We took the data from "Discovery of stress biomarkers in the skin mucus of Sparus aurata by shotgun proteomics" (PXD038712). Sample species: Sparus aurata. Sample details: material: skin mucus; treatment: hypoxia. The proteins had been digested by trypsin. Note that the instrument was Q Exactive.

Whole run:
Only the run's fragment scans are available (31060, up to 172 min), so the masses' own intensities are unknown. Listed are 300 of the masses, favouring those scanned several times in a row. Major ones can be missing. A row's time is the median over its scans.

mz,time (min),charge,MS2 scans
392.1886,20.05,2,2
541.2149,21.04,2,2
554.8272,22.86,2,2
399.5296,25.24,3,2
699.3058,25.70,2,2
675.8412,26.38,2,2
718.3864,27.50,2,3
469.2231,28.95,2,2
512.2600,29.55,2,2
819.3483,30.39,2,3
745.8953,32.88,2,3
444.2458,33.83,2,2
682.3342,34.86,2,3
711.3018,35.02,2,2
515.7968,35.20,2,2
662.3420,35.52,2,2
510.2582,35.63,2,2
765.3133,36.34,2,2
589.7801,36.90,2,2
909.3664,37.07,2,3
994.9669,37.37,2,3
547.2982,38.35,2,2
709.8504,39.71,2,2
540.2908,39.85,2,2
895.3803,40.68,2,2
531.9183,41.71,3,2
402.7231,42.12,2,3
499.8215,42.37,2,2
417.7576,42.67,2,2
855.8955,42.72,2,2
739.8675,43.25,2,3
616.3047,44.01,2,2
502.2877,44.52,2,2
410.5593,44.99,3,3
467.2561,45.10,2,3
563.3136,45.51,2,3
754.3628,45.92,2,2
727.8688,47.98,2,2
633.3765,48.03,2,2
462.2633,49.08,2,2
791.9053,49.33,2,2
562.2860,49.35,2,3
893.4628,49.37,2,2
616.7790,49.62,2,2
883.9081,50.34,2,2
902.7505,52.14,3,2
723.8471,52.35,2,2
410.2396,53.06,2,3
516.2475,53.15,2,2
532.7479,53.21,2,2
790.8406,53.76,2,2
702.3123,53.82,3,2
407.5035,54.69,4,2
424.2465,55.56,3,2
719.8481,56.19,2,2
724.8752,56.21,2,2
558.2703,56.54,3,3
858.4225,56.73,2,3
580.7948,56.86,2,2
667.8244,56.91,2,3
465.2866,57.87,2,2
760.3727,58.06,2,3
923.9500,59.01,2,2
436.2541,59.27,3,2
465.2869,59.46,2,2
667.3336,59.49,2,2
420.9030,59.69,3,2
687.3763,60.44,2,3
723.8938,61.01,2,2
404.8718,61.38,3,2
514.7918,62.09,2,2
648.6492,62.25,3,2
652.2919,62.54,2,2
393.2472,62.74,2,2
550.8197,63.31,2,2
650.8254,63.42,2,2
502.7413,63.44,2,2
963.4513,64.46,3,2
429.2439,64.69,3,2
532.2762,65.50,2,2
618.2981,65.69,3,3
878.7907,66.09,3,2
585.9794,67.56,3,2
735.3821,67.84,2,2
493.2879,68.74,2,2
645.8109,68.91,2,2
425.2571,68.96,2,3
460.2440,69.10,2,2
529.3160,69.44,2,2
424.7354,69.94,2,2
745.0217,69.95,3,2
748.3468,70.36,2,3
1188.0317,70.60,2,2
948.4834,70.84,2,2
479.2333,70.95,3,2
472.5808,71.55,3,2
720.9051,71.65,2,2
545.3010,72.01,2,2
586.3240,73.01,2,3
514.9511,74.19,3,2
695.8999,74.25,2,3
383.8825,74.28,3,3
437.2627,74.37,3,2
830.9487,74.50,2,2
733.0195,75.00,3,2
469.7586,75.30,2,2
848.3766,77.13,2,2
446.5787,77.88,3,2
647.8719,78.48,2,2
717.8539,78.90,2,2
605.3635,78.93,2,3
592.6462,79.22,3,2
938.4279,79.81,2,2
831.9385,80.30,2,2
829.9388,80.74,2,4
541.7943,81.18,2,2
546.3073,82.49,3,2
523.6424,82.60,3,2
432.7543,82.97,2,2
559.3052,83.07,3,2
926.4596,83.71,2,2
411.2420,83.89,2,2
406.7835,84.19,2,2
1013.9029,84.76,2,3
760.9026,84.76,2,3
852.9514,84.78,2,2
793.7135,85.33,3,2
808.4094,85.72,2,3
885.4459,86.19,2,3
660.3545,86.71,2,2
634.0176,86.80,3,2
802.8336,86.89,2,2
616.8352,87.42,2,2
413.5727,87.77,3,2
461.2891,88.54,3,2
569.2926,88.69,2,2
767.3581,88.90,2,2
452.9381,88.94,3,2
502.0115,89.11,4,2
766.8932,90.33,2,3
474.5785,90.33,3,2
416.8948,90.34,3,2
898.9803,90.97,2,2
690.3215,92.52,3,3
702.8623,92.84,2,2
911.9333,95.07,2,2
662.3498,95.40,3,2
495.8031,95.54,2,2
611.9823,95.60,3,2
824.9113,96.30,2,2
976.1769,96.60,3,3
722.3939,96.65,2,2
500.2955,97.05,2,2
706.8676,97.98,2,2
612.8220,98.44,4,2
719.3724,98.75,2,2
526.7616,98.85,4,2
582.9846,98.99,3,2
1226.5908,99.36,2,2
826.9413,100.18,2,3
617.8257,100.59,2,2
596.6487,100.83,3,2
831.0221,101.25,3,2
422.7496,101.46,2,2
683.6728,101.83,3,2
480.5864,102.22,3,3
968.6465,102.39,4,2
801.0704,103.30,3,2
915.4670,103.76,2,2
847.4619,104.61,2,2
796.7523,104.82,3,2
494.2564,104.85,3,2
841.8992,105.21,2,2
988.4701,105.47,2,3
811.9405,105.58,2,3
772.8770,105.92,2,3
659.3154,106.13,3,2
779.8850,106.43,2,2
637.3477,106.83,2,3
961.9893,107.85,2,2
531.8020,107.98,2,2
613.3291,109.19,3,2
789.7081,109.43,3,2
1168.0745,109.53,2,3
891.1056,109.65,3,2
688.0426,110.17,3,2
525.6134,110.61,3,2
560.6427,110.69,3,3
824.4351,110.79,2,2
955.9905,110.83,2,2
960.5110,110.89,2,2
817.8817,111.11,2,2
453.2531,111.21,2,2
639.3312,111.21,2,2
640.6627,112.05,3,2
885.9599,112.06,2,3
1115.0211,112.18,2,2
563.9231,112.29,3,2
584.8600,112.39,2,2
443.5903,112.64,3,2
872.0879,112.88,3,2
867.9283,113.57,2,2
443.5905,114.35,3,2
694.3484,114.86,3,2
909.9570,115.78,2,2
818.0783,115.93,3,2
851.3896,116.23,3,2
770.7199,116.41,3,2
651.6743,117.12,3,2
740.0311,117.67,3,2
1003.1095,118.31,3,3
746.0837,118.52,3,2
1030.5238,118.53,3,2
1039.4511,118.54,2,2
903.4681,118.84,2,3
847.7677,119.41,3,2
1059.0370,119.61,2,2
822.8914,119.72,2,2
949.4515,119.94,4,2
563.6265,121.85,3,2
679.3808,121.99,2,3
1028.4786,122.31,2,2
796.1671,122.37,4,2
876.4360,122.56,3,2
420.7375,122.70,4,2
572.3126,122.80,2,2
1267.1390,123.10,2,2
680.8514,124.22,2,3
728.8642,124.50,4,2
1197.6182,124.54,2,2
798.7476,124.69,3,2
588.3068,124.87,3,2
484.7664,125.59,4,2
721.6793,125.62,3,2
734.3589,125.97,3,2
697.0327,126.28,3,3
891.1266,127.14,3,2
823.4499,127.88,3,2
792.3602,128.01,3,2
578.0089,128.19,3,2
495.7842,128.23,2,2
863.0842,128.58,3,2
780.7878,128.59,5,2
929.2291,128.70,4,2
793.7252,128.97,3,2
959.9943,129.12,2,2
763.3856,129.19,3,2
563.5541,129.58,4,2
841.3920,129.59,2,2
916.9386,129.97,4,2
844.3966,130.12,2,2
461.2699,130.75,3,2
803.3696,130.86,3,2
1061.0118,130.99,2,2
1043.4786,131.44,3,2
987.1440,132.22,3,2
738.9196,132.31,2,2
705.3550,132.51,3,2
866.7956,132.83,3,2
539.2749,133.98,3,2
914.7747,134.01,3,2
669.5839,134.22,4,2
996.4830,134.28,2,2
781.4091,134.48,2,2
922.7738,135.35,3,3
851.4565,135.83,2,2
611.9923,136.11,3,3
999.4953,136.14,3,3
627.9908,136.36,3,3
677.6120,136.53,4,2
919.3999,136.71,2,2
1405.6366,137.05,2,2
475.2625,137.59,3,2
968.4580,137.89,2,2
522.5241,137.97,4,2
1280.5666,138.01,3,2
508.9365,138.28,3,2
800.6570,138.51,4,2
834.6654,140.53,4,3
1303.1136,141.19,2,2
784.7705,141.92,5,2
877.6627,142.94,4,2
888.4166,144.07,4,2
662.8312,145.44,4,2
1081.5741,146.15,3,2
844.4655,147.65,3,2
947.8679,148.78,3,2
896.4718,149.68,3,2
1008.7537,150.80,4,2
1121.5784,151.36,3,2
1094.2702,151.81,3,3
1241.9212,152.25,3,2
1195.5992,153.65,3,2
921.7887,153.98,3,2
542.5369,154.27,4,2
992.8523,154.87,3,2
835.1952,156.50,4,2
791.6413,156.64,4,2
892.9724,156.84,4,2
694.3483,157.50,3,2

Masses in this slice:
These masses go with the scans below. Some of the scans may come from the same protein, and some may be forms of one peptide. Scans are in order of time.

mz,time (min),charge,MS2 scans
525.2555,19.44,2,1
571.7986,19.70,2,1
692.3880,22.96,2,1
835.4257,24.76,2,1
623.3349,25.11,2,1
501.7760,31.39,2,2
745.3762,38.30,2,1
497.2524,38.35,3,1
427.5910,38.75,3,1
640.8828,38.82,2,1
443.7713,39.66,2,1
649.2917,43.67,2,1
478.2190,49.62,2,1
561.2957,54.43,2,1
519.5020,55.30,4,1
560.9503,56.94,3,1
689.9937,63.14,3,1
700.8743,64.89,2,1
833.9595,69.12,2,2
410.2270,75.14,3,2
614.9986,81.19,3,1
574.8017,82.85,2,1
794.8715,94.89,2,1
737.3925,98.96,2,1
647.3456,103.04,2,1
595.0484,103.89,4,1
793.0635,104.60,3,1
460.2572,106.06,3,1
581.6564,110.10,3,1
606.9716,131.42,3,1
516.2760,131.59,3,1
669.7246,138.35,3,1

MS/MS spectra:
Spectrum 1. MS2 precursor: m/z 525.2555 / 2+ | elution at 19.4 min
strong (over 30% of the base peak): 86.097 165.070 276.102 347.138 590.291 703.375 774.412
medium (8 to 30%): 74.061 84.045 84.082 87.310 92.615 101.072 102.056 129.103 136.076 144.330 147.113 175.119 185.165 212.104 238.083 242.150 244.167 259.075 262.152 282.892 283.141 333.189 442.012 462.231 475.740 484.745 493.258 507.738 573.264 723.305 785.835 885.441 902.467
Best hit: M(+15.99)QAIQEASR
Estimated probability: 0.99
Protein: Plectin b (LOC115567390, A0A671WSJ2)
Peaks accounted for: imm. E-H2O (84.045) | imm. L/I (86.097) | imm. Q (101.072) | imm. E (102.056) | y1 (175.119) | b2-CH4SO (212.104) | internal IQ (242.150) | b2-NH3 (259.075) | y2 (262.152) | b2 (276.102) | b3-CH4SO (283.141) | y3 (333.189) | b3 (347.138) | y4 (462.231) | parent-CH4SO^2+ (493.258) | y5-NH3 (573.264) | y5 (590.291) | y6 (703.375) | y7 (774.412) | y8-NH3 (885.441) | y8 (902.467)

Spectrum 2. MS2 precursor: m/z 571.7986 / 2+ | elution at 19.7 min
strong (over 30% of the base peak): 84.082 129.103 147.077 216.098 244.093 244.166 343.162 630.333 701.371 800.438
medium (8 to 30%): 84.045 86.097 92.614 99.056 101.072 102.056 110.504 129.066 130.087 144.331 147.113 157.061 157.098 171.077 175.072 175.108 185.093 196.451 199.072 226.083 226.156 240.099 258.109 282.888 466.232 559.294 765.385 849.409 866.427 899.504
Best hit: NEVVAAQQQR
Estimated probability: 0.99
Protein: Plectin b (LOC115567390, A0A671WSJ2)
Peaks accounted for: imm. E-H2O (84.045) | imm. Q (101.072) | imm. E (102.056) | a2 (216.098) | b2-H2O (226.083) | b2 (244.093) | b3 (343.162) | y4 (559.294) | y5 (630.333) | y6 (701.371) | y7 (800.438) | y8 (899.504)

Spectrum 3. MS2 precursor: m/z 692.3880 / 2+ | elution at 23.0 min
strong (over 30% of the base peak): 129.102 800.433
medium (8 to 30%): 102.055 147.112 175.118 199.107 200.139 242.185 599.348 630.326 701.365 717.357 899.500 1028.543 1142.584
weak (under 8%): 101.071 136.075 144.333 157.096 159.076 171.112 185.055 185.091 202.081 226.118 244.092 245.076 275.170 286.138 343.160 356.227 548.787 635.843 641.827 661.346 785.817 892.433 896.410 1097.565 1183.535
Compared with scan 2, the neutral mass is about 241.18 Da heavier. Shared peaks include scan 2's y5, y6, y7 and y8.
Best hit: LKNEVVAAQQQR
Estimated probability: 0.99
Protein: Plectin b (LOC115567390, A0A671WSJ2)
Peaks accounted for: imm. Q (101.071) | imm. E (102.055) | y1 (175.118) | b2 (242.185) | internal NEV (343.160) | b3 (356.227) | y5 (630.326) | y11^2+ (635.843) | y6 (701.365) | y7 (800.433) | y8 (899.500) | y9 (1028.543) | y10 (1142.584)

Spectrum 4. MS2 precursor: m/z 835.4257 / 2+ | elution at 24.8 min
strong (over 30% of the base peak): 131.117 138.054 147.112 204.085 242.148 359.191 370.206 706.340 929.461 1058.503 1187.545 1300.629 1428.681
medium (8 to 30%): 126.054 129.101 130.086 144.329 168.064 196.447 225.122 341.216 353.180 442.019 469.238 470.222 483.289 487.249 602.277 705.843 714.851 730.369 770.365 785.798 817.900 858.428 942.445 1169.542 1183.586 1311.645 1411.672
Best hit: LQQLEEAQKDQPDK
Estimated probability: 0.99
Protein: Plectin b (LOC115567390, A0A671WSJ2)
Peaks accounted for: y1-H2O (129.101) | y1-NH3 (130.086) | y1 (147.112) | b2-NH3 (225.122) | b2 (242.148) | b3-NH3 (353.180) | y3 (359.191) | b3 (370.206) | y4-H2O (469.238) | y4-NH3 (470.222) | b4 (483.289) | y4 (487.249) | y5 (602.277) | y12-H2O^2+ (705.843) | y12-NH3^2+ (706.340) | y12^2+ (714.851) | y6 (730.369) | y13-NH3^2+ (770.365) | y7 (858.428) | y8 (929.461) | y9 (1058.503) | y10-H2O (1169.542) | b10 (1183.586) | y10 (1187.545) | y11 (1300.629) | b11 (1311.645) | y12-NH3 (1411.672) | y12 (1428.681)

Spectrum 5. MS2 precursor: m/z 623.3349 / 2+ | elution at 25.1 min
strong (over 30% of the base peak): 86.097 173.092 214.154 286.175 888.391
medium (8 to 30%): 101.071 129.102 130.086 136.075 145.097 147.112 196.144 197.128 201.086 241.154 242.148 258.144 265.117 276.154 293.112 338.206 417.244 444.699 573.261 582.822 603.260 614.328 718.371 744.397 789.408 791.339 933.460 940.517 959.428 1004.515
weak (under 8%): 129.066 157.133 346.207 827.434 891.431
Best hit: QILM(+15.99)AQQAAQK
Estimated probability: 0.99
Protein: Plectin b (LOC115567390, A0A671WSJ2)
Peaks accounted for: imm. L/I (86.097) | a1 (101.071) | y1-H2O (129.102) | y1-NH3 (130.086) | y1 (147.112) | a2 (214.154) | b2 (242.148) | y2-NH3 (258.144) | b3-NH3 (338.206) | y3 (346.207) | y4 (417.244) | parent-H2O^2+ (614.328) | y7 (744.397) | y8-CH4SO (827.434) | y8 (891.431) | y9-CH4SO (940.517) | y9 (1004.515)
Likely interfering peptide: TAIAPSTPDDEK (2+), giving b2 (173.092) | y2 (276.154) | b3 (286.175) | y5 (603.260) | y7 (791.339) | y8 (888.391) | y9 (959.428)

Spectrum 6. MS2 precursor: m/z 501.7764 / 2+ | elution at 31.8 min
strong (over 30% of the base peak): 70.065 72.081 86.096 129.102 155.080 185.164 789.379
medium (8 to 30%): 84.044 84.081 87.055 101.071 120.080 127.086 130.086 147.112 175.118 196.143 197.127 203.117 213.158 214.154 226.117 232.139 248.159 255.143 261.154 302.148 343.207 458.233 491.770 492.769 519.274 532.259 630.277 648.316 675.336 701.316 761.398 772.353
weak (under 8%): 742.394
Best hit: QLLEAEATK
Estimated probability: 0.99
Protein: Plectin b (LOC115567390, A0A671WSJ2)
Peaks accounted for: imm. E-H2O (84.044) | imm. K-NH3 (84.081) | imm. L/I (86.096) | a1 (101.071) | y1-H2O (129.102) | y1-NH3 (130.086) | y1 (147.112) | a2 (214.154) | y2 (248.159) | parent-H2O^2+ (492.769) | y5 (519.274) | y6 (648.316) | y7 (761.398)

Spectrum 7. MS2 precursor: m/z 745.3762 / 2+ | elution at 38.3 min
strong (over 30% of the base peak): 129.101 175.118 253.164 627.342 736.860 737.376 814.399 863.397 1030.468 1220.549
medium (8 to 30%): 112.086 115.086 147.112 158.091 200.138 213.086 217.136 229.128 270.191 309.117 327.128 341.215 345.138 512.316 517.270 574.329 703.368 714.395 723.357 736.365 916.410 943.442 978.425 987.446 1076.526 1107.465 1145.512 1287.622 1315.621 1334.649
Best hit: LRIEDC(+57.02)EAGTVAR
Estimated probability: 0.99
Protein: Plectin b (LOC115567390, A0A671WSJ2)
Peaks accounted for: imm. R-NH3 (112.086) | y1-NH3 (158.091) | y1 (175.118) | y2-NH3 (229.128) | b2-NH3 (253.164) | b2 (270.191) | b4 (512.316) | y6 (574.329) | b5 (627.342) | y7 (703.368) | parent-H2O^2+ (736.365) | parent-NH3^2+ (736.860) | y8 (863.397) | b7 (916.410) | y9 (978.425) | b8 (987.446) | y10 (1107.465) | b10 (1145.512) | y11 (1220.549) | a12 (1287.622) | b12 (1315.621)

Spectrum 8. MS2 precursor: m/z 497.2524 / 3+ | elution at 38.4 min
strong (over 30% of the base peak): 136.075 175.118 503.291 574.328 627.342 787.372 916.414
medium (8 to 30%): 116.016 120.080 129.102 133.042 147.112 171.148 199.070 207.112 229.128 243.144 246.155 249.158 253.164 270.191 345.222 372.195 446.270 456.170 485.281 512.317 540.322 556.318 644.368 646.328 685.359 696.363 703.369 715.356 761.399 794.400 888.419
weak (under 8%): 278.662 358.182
The same neutral mass as scan 7, in a different charge state and at about the same time. Shared peaks include that scan's b2, b4, b5, b7, y1, y6 and y7.
Best hit: LRIEDC(+57.02)EAGTVAR
Estimated probability: 0.99
Protein: Plectin b (LOC115567390, A0A671WSJ2)
Peaks accounted for: imm. C(cam) (133.042) | y1 (175.118) | y2-NH3 (229.128) | y5-H2O^2+ (243.144) | y2 (246.155) | b2-NH3 (253.164) | b2 (270.191) | y6-H2O^2+ (278.662) | y3 (345.222) | y4 (446.270) | y5-H2O (485.281) | y5 (503.291) | b4 (512.317) | y6-H2O (556.318) | y6 (574.328) | b5 (627.342) | y7-H2O (685.359) | y7 (703.369) | b6 (787.372) | a7 (888.419) | b7 (916.414)

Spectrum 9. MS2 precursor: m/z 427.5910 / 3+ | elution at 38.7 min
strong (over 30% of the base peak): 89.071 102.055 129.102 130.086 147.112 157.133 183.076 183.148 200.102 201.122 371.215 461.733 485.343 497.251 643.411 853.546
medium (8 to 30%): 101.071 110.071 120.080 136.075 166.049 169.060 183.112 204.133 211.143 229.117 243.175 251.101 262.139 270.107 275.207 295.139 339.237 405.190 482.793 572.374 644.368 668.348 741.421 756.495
Best hit: AQVEPLASPLKK
Estimated probability: 0.99
Protein: Plectin b (LOC115567390, A0A671WSJ2)
Peaks accounted for: imm. Q (101.071) | imm. E (102.055) | y1-H2O (129.102) | y1-NH3 (130.086) | y1 (147.112) | b2-NH3 (183.076) | b2 (200.102) | y4^2+ (243.175) | y2 (275.207) | internal PLK (339.237) | y9-H2O^2+ (482.793) | y4 (485.343) | y5 (572.374) | y6 (643.411) | y7 (756.495) | y8 (853.546)

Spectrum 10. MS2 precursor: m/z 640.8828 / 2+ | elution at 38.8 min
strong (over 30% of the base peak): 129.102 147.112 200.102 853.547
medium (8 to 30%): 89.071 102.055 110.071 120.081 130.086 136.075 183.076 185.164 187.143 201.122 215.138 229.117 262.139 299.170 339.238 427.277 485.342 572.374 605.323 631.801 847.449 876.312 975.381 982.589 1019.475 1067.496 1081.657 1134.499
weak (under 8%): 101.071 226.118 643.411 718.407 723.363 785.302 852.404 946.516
Same neutral mass as scan 9, at another charge and at about the same time. Recurring here: scan 9's b2, y1, y4, y5, y6 and y8.
Best hit: AQVEPLASPLKK
Estimated probability: 0.99
Protein: Plectin b (LOC115567390, A0A671WSJ2)
Peaks accounted for: imm. Q (101.071) | imm. E (102.055) | y1-H2O (129.102) | y1-NH3 (130.086) | y1 (147.112) | b2-NH3 (183.076) | b2 (200.102) | internal VE-CO (201.122) | internal VE (229.117) | b3 (299.170) | internal PLK (339.238) | y8^2+ (427.277) | y4 (485.342) | y5 (572.374) | y6 (643.411) | y8 (853.547) | y9 (982.589) | y10 (1081.657)

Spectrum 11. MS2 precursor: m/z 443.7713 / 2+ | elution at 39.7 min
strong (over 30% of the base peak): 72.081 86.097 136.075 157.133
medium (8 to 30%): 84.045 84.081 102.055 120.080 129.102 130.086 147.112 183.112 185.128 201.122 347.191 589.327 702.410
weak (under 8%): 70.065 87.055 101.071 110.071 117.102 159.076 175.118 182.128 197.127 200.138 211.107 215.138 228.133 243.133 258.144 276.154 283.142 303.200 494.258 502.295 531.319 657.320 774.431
Best hit: ALLSGAAGVK
Estimated probability: 0.99
Protein: Plectin b (LOC115567390, A0A671WSJ2)
Peaks accounted for: imm. V (72.081) | imm. K-NH3 (84.081) | imm. L/I (86.097) | y1-H2O (129.102) | y1-NH3 (130.086) | y1 (147.112) | a2 (157.133) | internal LS-H2O (183.112) | b2 (185.128) | internal LS (201.122) | internal AGV (228.133) | internal LSG (258.144) | y3 (303.200) | y6 (502.295) | y7 (589.327) | y8 (702.410)

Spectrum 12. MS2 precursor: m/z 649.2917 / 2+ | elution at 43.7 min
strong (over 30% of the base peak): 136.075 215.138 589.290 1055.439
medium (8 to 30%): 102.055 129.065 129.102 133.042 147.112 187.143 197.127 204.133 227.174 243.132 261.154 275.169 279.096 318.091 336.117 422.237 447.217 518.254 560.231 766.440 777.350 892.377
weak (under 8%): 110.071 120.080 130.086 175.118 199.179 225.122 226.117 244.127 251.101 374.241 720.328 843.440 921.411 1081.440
Best hit: EIYDGMAAGENK
Estimated probability: 0.99
Protein: 26S proteasome non-ATPase regulatory subunit 2 (PSMD2, A0A671XJV0)
Peaks accounted for: a1 (102.055) | internal AG (129.065) | y1-H2O (129.102) | y1-NH3 (130.086) | imm. Y (136.075) | y1 (147.112) | a2 (215.138) | b2-H2O (225.122) | b2 (243.132) | y2-NH3 (244.127) | internal YD-CO (251.101) | y2 (261.154) | internal YD (279.096) | internal YDG (336.117) | y4 (447.217) | y5 (518.254) | b5-H2O (560.231) | y6 (589.290) | y7 (720.328) | y8 (777.350) | y9 (892.377) | y10 (1055.439)

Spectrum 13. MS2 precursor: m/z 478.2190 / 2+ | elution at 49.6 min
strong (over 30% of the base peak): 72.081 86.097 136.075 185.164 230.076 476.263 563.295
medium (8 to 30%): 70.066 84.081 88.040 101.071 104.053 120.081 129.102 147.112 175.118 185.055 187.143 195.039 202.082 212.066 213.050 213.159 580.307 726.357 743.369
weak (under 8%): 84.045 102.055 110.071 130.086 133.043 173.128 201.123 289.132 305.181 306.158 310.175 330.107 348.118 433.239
Best hit: DNYSGLMR
Estimated probability: 0.99
Protein: Plectin b (LOC115567390, A0A671WSJ2)
Peaks accounted for: imm. L/I (86.097) | a1 (88.040) | imm. M (104.053) | imm. Y (136.075) | y1 (175.118) | a2 (202.082) | b2-H2O (212.066) | b2-NH3 (213.050) | b2 (230.076) | y2-NH3 (289.132) | y2 (306.158) | y4 (476.263) | y5 (563.295) | y6 (726.357)

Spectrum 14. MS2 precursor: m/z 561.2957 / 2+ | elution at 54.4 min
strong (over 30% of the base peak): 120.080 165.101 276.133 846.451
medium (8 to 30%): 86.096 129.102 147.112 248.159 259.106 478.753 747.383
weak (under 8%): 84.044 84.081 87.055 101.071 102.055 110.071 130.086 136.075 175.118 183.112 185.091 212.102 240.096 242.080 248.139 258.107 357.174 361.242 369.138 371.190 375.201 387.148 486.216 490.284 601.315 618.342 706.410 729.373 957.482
Best hit: FQVEQELTK
Estimated probability: 0.99
Protein: Plectin b (LOC115567390, A0A671WSJ2)
Peaks accounted for: imm. E-H2O (84.044) | imm. K-NH3 (84.081) | imm. L/I (86.096) | imm. Q (101.071) | imm. E (102.055) | imm. F (120.080) | y1-H2O (129.102) | y1-NH3 (130.086) | y1 (147.112) | internal EQ-H2O (240.096) | a2 (248.139) | y2 (248.159) | internal EQ (258.107) | b2-NH3 (259.106) | b2 (276.133) | internal QVE (357.174) | y3 (361.242) | internal EQE-H2O (369.138) | internal QEL (371.190) | b3 (375.201) | internal EQE (387.148) | y8-H2O^2+ (478.753) | internal VEQE (486.216) | y4 (490.284) | y5-NH3 (601.315) | y5 (618.342) | y6-H2O (729.373) | y6 (747.383) | y7 (846.451) | y8-NH3 (957.482)

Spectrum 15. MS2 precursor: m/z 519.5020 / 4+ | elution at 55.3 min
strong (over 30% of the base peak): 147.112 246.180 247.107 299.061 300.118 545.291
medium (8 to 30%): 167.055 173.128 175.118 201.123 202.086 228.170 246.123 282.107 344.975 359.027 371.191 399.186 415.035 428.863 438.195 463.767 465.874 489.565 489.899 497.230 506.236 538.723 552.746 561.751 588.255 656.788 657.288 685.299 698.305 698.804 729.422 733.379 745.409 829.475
Best hit: QYEDC(+57.02)LREVHTVPSDVK
Estimated probability: 0.90
Protein: Plectin b (LOC115567390, A0A671WSJ2)
Peaks accounted for: y1 (147.112) | y2-H2O (228.170) | y2 (246.180) | internal PSD-H2O (282.107) | internal PSD (300.118) | internal VPSD (399.186) | b8-H2O^2+ (538.723) | y5 (545.291) | b9-H2O^2+ (588.255) | b10-H2O^2+ (656.788) | b10-NH3^2+ (657.288) | y7 (745.409)

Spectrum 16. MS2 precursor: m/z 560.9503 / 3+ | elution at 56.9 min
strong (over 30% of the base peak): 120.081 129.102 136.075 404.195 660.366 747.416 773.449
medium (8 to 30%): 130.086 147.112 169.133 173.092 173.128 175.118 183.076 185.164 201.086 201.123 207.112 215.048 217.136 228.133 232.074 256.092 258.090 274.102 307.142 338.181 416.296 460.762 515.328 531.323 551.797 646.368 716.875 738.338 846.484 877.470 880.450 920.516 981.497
Best hit: AC(+57.02)QLNLTADKVEYR
Estimated probability: 0.90
Protein: Fas (tnfrsf6)-associated via death domain (fadd, A0A671UHS6)
Peaks accounted for: imm. Y (136.075) | y1 (175.118) | b2 (232.074) | y2 (338.181) | y12-NH3^2+ (716.875) | y7 (880.450) | y8 (981.497)

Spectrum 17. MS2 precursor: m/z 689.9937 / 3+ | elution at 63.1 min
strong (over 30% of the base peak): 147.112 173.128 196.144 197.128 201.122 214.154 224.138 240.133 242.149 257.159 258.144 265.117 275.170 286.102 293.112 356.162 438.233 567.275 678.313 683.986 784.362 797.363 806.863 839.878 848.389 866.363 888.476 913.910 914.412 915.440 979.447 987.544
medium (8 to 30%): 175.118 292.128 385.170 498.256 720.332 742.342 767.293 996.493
Best hit: QLMQQRLDEETEEYQK
Estimated probability: 0.99
Protein: Plectin b (LOC115567390, A0A671WSJ2)
Peaks accounted for: y1 (147.112) | a2 (214.154) | b2-H2O (224.138) | b2 (242.149) | y2-H2O (257.159) | y2-NH3 (258.144) | internal EY-CO (265.117) | y2 (275.170) | internal YQ (292.128) | internal EY (293.112) | b3-NH3 (356.162) | y3 (438.233) | b8-H2O^2+ (498.256) | y4 (567.275) | y5-H2O (678.313) | parent-H2O^3+ (683.986) | y11^2+ (720.332) | b12-H2O^2+ (742.342) | y12^2+ (784.362) | y6 (797.363) | b13-H2O^2+ (806.863) | y13-NH3^2+ (839.878) | y13^2+ (848.389) | y14^2+ (913.910) | y14^2+ isotope (914.412) | b8-NH3 (996.493)

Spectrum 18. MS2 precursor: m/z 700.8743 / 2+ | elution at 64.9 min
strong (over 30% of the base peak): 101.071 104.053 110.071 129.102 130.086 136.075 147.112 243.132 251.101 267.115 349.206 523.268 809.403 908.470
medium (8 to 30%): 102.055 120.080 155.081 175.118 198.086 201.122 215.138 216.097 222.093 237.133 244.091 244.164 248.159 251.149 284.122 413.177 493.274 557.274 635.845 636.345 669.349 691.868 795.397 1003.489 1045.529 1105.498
Best hit: ELIHVTMVETTK
Estimated probability: 0.99
Protein: Plectin b (LOC115567390, A0A671WSJ2)
Peaks accounted for: a1 (102.055) | imm. M (104.053) | imm. H (110.071) | y1-H2O (129.102) | y1-NH3 (130.086) | y1 (147.112) | internal VT (201.122) | a2 (215.138) | internal HV (237.133) | b2 (243.132) | y2 (248.159) | internal IH (251.149) | y3 (349.206) | b4 (493.274) | y9^2+ (523.268) | y11^2+ (636.345) | parent-H2O^2+ (691.868) | y7 (809.403) | y8 (908.470) | y9 (1045.529)

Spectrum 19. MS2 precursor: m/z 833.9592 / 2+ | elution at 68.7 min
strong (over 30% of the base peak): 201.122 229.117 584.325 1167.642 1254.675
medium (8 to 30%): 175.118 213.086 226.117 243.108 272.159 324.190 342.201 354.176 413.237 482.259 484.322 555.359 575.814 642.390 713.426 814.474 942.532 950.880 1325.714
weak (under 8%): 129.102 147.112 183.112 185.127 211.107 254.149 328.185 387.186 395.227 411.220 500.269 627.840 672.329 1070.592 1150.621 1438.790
Best hit: EVLASPQQTASAPVLR
Estimated probability: 0.99
Protein: Plectin b (LOC115567390, A0A671WSJ2)
Peaks accounted for: y1 (175.118) | internal LA (185.127) | a2 (201.122) | b2-H2O (211.107) | internal PQ (226.117) | b2 (229.117) | internal LAS-H2O (254.149) | internal LAS (272.159) | b3-H2O (324.190) | b3 (342.201) | internal PQQ (354.176) | b4-H2O (395.227) | b4 (413.237) | b5-H2O (482.259) | y4 (484.322) | b5 (500.269) | y5 (555.359) | y11-NH3^2+ (575.814) | y11^2+ (584.325) | y12^2+ (627.840) | y6 (642.390) | y7 (713.426) | y8 (814.474) | y9 (942.532) | y10 (1070.592) | y11-NH3 (1150.621) | y11 (1167.642) | y12 (1254.675) | y13 (1325.714) | y14 (1438.790)

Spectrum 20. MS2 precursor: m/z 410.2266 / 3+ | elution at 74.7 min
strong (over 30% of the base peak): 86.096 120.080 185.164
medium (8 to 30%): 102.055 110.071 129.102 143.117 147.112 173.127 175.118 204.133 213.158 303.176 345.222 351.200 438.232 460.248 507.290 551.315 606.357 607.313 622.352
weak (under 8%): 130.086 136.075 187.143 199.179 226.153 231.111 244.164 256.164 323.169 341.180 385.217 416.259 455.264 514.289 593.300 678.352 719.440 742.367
Best hit: KPDPLAFDGIR
Estimated probability: 0.99
Protein: Plectin b (LOC115567390, A0A671WSJ2)
Peaks accounted for: imm. L/I (86.096) | imm. F (120.080) | y1 (175.118) | b2 (226.153) | b3-H2O (323.169) | b3 (341.180) | y3 (345.222) | b7^2+ (385.217) | b4 (438.232) | y4 (460.248) | b5 (551.315) | y5 (607.313) | b6 (622.352) | y6 (678.352)

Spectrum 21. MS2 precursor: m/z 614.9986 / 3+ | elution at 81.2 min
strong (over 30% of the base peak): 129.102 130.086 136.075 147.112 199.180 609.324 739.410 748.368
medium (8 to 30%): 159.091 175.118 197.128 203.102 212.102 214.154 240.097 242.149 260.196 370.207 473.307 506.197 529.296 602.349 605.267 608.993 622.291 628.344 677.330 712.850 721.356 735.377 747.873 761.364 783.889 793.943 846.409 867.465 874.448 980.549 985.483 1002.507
Best hit: QEHGAVLQLQHEAAALK
Estimated probability: 0.99
Protein: Plectin b (LOC115567390, A0A671WSJ2)
Peaks accounted for: y1-H2O (129.102) | y1-NH3 (130.086) | y1 (147.112) | internal LQ-CO (214.154) | b2-H2O (240.097) | internal LQ (242.149) | y2 (260.196) | y7^2+ (370.207) | y5 (473.307) | b5-NH3 (506.197) | y15^3+ (529.296) | y6 (602.349) | b6-NH3 (605.267) | parent-H2O^3+ (608.993) | parent-NH3^3+ (609.324) | b6 (622.291) | b12-NH3^2+ (677.330) | b13-NH3^2+ (712.850) | b13^2+ (721.356) | b7 (735.377) | y7 (739.410) | b14-H2O^2+ (747.873) | b14-NH3^2+ (748.368) | b15-NH3^2+ (783.889) | b8-NH3 (846.409) | y8 (867.465) | y9 (980.549)

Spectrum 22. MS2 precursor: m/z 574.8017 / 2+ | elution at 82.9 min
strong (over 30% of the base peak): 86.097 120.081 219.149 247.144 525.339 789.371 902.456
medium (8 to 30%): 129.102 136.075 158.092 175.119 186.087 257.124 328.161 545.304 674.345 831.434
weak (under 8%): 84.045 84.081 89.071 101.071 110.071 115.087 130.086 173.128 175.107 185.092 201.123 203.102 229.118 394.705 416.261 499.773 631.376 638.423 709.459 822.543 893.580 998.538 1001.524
Best hit: FVLDEELQR
Estimated probability: 0.99
Protein: Plectin b (LOC115567390, A0A671WSJ2)
Peaks accounted for: imm. E-H2O (84.045) | imm. L/I (86.097) | imm. Q (101.071) | imm. F (120.081) | y1-NH3 (158.092) | y1 (175.119) | internal LD-CO (201.123) | a2 (219.149) | internal LD (229.118) | b2 (247.144) | y3 (416.261) | y4 (545.304) | y5 (674.345) | y6 (789.371) | y7 (902.456) | y8 (1001.524)

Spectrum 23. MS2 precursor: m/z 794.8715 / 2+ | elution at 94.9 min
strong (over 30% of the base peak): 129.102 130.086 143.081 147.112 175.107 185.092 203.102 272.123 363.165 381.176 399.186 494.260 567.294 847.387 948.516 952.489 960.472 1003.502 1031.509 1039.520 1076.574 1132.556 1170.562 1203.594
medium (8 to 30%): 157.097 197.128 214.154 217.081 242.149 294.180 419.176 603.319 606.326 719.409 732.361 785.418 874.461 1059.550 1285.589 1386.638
Best hit: TTTDMSGNTIC(+57.02)LFK
Estimated probability: 0.99
Protein: glutamine--fructose-6-phosphate transaminase (isomerizing) (GFPT2, A0A671WFI5)
Peaks accounted for: y1-H2O (129.102) | y1-NH3 (130.086) | y1 (147.112) | a2 (175.107) | b2-H2O (185.092) | b2 (203.102) | y2 (294.180) | b4 (419.176) | y4 (567.294) | y8 (952.489) | y9 (1039.520) | y10 (1170.562) | y11 (1285.589) | y12 (1386.638)

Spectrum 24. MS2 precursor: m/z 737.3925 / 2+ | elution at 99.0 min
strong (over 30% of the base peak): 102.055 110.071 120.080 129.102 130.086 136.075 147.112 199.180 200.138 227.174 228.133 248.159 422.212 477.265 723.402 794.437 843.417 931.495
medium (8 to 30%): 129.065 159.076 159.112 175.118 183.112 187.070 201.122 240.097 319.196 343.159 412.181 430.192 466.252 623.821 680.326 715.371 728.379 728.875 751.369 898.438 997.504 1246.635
Best hit: NLDSLHAFVSAATK
Estimated probability: 0.90
Protein: Plectin b (LOC115567390, A0A671WSJ2)
Peaks accounted for: imm. H (110.071) | imm. F (120.080) | y1-H2O (129.102) | y1-NH3 (130.086) | y1 (147.112) | internal SA (159.076) | internal SL-H2O (183.112) | a2 (200.138) | internal SL (201.122) | b2 (228.133) | y2 (248.159) | y3 (319.196) | b3 (343.159) | b4-H2O (412.181) | b4 (430.192) | y9^2+ (466.252) | y5 (477.265) | y12^2+ (623.821) | y7 (723.402) | parent-H2O^2+ (728.379) | parent-NH3^2+ (728.875) | b7 (751.369) | y8 (794.437) | b8 (898.438) | y9 (931.495) | b9 (997.504) | y12 (1246.635)

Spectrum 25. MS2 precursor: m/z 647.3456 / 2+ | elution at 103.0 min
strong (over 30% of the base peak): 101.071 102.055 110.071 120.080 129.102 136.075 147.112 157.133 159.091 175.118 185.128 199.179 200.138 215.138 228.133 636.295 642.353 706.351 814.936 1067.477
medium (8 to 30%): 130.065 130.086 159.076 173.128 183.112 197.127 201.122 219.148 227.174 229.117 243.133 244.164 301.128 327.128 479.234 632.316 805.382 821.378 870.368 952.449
Best hit: LALGNIEYLC(+57.02)K
Estimated probability: 0.60
Protein: Fas (tnfrsf6)-associated via death domain (fadd, A0A671UHS6), if the peptide is right
Peaks accounted for: imm. E (102.055) | y1-H2O (129.102) | y1-NH3 (130.086) | imm. Y (136.075) | y1 (147.112) | a2 (157.133) | b2 (185.128)

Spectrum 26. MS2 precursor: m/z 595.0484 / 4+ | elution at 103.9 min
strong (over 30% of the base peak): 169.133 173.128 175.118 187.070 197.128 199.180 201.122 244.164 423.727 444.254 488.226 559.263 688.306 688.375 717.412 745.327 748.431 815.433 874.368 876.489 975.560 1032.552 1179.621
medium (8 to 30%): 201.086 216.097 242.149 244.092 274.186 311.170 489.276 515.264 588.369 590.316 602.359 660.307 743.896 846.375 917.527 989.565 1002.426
Best hit: MRAEAEGEQPVFDSLEAELKK
Estimated probability: 0.99
Protein: Plectin b (LOC115567390, A0A671WSJ2)
Peaks accounted for: internal PV-CO (169.133) | internal SL-CO (173.128) | internal EG (187.070) | internal PV (197.128) | internal AE (201.086) | internal SL (201.122) | b4 (488.226) | b5 (559.263) | y5 (588.369) | y10^2+ (590.316) | a6 (660.307) | b6 (688.306) | y12^2+ (688.375) | y6 (717.412) | y13-NH3^2+ (743.896) | b7 (745.327) | a8 (846.375) | b8 (874.368) | y8 (917.527) | b9 (1002.426) | y9 (1032.552) | y10 (1179.621)

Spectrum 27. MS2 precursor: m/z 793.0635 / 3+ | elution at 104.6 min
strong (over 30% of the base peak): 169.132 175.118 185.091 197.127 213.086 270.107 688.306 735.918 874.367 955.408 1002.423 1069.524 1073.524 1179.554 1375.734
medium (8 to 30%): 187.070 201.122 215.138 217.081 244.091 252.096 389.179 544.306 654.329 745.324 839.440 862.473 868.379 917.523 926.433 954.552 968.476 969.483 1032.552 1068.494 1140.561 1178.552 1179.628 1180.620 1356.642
The same neutral mass as scan 26, at another charge. Shared peaks include scan 26's b6, b7, b8, b9, y8, y9 and y10.
Best hit: MRAEAEGEQPVFDSLEAELKK
Estimated probability: 0.90
Protein: Plectin b (LOC115567390, A0A671WSJ2)
Peaks accounted for: b6 (688.306) | b7 (745.324) | b8 (874.367) | y8 (917.523) | b9 (1002.423) | y9 (1032.552) | y10 (1179.628) | y12 (1375.734)

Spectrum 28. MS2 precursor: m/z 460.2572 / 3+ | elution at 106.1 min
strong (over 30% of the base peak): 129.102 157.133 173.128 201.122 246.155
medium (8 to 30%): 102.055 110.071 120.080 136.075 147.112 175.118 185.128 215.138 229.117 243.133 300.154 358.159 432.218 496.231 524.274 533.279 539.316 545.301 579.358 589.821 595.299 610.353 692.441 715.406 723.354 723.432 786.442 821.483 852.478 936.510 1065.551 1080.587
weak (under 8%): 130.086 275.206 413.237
Best hit: SLLEDELYRLK
Estimated probability: 0.99
Protein: Plectin b (LOC115567390, A0A671WSJ2)
Peaks accounted for: imm. E (102.055) | y1-H2O (129.102) | y1-NH3 (130.086) | imm. Y (136.075) | y1 (147.112) | a2 (173.128) | b2 (201.122) | internal LED (358.159) | y8-H2O^2+ (524.274) | y8^2+ (533.279) | y4 (579.358) | y9^2+ (589.821) | y5 (692.441) | y6 (821.483) | y7 (936.510) | y8 (1065.551)
Likely interfering peptide: LALDIEIATYKK (3+), giving b2 (185.128) | y2 (275.206) | b4 (413.237) | y4 (539.316) | y5 (610.353) | y6 (723.432) | y7 (852.478) | y9 (1080.587)

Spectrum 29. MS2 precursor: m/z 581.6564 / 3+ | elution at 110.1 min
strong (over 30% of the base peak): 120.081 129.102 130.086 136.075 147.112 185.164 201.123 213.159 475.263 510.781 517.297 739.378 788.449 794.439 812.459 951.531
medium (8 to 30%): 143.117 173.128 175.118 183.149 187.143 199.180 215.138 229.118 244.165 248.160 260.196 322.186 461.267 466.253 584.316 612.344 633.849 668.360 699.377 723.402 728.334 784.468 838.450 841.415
Compared with scan 24, this peptide measures about 269.18 Da heavier. The peaks in common include scan 24's y1, y2, y7, y8 and y9^2+. Shifted by that mass: scan 24's b3 to 612.344 (b5 here), b4 to 699.377 (b6 here).
Best hit: LRNLDSLHAFVSAATK
Estimated probability: 0.99
Protein: Plectin b (LOC115567390, A0A671WSJ2)
Peaks accounted for: imm. F (120.081) | y1-H2O (129.102) | y1-NH3 (130.086) | y1 (147.112) | y2 (248.160) | internal LHA (322.186) | y9^2+ (466.253) | b8^2+ (475.263) | b9^2+ (510.781) | b10^2+ (584.316) | b5 (612.344) | b11^2+ (633.849) | b12-H2O^2+ (668.360) | b6 (699.377) | y7 (723.402) | a7 (784.468) | y8 (794.439) | b7 (812.459)

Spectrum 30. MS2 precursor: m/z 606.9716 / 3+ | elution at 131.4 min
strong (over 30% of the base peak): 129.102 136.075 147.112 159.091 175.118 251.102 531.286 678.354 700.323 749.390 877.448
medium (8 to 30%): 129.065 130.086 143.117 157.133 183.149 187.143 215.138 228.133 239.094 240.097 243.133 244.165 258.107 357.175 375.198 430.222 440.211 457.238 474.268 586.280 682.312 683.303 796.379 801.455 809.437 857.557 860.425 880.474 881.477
Best hit: QTNLENLEQAFGVAER
Estimated probability: 0.99
Protein: Plectin b (LOC115567390, A0A671WSJ2)
Peaks accounted for: y1 (175.118) | internal LE-CO (215.138) | internal NL (228.133) | internal EQ-H2O (240.097) | internal LE (243.133) | internal EQ (258.107) | internal NLE (357.175) | y3 (375.198) | y8-H2O^2+ (430.222) | b4-NH3 (440.211) | b4 (457.238) | y4 (474.268) | y5 (531.286) | b5 (586.280) | y6 (678.354) | b6-H2O (682.312) | b6 (700.323) | y7 (749.390) | b7-NH3 (796.379) | y8-NH3 (860.425) | y8 (877.448)

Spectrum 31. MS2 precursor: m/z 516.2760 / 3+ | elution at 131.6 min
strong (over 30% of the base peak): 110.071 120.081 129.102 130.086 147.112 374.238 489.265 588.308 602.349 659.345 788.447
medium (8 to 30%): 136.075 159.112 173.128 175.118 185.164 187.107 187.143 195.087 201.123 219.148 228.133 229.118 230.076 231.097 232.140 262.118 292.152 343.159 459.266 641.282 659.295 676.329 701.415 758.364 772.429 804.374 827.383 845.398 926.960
Best hit: FNIATEVIAENLGR
Estimated probability: 0.90
Protein: Fas (tnfrsf6)-associated via death domain (fadd, A0A671UHS6)
Peaks accounted for: imm. F (120.081) | y1 (175.118) | y2 (232.140) | b2 (262.118) | y4 (459.266) | y5 (588.308) | b6-NH3 (659.295) | y6 (659.345) | b6 (676.329) | b7-NH3 (758.364) | y7 (772.429)
Likely interfering peptide: VFGHSMVSVLDGGLK (3+), giving y1 (147.112) | y4 (374.238) | y5 (489.265) | y6 (602.349) | y7 (701.415) | y8 (788.447) | b8 (845.398)

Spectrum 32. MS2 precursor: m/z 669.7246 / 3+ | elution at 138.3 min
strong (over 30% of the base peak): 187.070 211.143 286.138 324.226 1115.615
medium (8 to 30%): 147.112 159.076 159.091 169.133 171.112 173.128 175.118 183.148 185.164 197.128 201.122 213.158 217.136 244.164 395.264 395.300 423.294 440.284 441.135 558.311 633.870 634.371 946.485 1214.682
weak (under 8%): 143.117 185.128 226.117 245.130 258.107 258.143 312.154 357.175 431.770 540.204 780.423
Best hit: GEVLAPLLVPEGVVFRPSK
Estimated probability: 0.90
Protein: NADPH oxidase activator 1 (A0A671WS66)
Peaks accounted for: y1 (147.112) | a2 (159.076) | b2 (187.070) | a3 (258.143) | b3 (286.138) | internal PLL (324.226) | internal LAPL (395.264) | internal PLLV (423.294) | y10^2+ (558.311) | y10 (1115.615) | y11 (1214.682)

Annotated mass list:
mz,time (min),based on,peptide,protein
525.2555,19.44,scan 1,M(+15.99)QAIQEASR,Plectin b (A0A671WSJ2)
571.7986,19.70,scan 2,NEVVAAQQQR,Plectin b (A0A671WSJ2)
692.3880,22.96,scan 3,LKNEVVAAQQQR,Plectin b (A0A671WSJ2)
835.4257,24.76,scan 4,LQQLEEAQKDQPDK,Plectin b (A0A671WSJ2)
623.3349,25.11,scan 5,QILM(+15.99)AQQAAQK,Plectin b (A0A671WSJ2)
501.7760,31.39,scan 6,QLLEAEATK,Plectin b (A0A671WSJ2)
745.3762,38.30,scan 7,LRIEDC(+57.02)EAGTVAR,Plectin b (A0A671WSJ2)
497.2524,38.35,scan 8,LRIEDC(+57.02)EAGTVAR,Plectin b (A0A671WSJ2)
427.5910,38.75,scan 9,AQVEPLASPLKK,Plectin b (A0A671WSJ2)
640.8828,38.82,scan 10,AQVEPLASPLKK,Plectin b (A0A671WSJ2)
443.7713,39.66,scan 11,ALLSGAAGVK,Plectin b (A0A671WSJ2)
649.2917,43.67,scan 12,EIYDGMAAGENK,PSMD2
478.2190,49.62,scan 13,DNYSGLMR,Plectin b (A0A671WSJ2)
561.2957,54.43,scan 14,FQVEQELTK,Plectin b (A0A671WSJ2)
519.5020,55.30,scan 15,QYEDC(+57.02)LREVHTVPSDVK,Plectin b (A0A671WSJ2)
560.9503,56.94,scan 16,AC(+57.02)QLNLTADKVEYR,fadd
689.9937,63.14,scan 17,QLMQQRLDEETEEYQK,Plectin b (A0A671WSJ2)
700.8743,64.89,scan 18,ELIHVTMVETTK,Plectin b (A0A671WSJ2)
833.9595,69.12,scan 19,EVLASPQQTASAPVLR,Plectin b (A0A671WSJ2)
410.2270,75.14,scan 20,KPDPLAFDGIR,Plectin b (A0A671WSJ2)
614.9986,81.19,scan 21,QEHGAVLQLQHEAAALK,Plectin b (A0A671WSJ2)
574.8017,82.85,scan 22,FVLDEELQR,Plectin b (A0A671WSJ2)
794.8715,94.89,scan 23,TTTDMSGNTIC(+57.02)LFK,GFPT2
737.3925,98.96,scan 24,NLDSLHAFVSAATK,Plectin b (A0A671WSJ2)
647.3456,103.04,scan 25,LALGNIEYLC(+57.02)K (uncertain),"fadd, if the peptide is right"
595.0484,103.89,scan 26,MRAEAEGEQPVFDSLEAELKK,Plectin b (A0A671WSJ2)
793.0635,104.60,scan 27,MRAEAEGEQPVFDSLEAELKK,Plectin b (A0A671WSJ2)
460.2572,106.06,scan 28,SLLEDELYRLK,Plectin b (A0A671WSJ2)
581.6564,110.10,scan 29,LRNLDSLHAFVSAATK,Plectin b (A0A671WSJ2)
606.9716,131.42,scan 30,QTNLENLEQAFGVAER,Plectin b (A0A671WSJ2)
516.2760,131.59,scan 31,FNIATEVIAENLGR,fadd
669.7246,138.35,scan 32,GEVLAPLLVPEGVVFRPSK,NADPH oxidase activator 1 (A0A671WS66)

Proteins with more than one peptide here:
- Scans 1, 2, 3, 4, 5, 6, 7, 8, 9, 10, 11, 13, 14, 15, 17, 18, 19, 20, 21, 22, 24, 26, 27, 28, 29 and 30: 23 peptides of Plectin b (LOC115567390, A0A671WSJ2). These scans cover residues 54-63, 266-281, 647-662, 691-698, 1048-1060, 1103-1118, 1161-1177, 1189-1209, 1345-1356, 1652-1668, 1784-1804, 1841-1849, 2089-2099, 2227-2235, 2248-2256, 2361-2369, 2396-2411, 2643-2668 and 2686-2696 of its 4581 residues.
- Scans 16 and 31: 2 peptides of Fas (tnfrsf6)-associated via death domain (fadd, A0A671UHS6). These scans cover residues 102-115 and 172-185 of its 191 residues. Scan 25 may belong here too.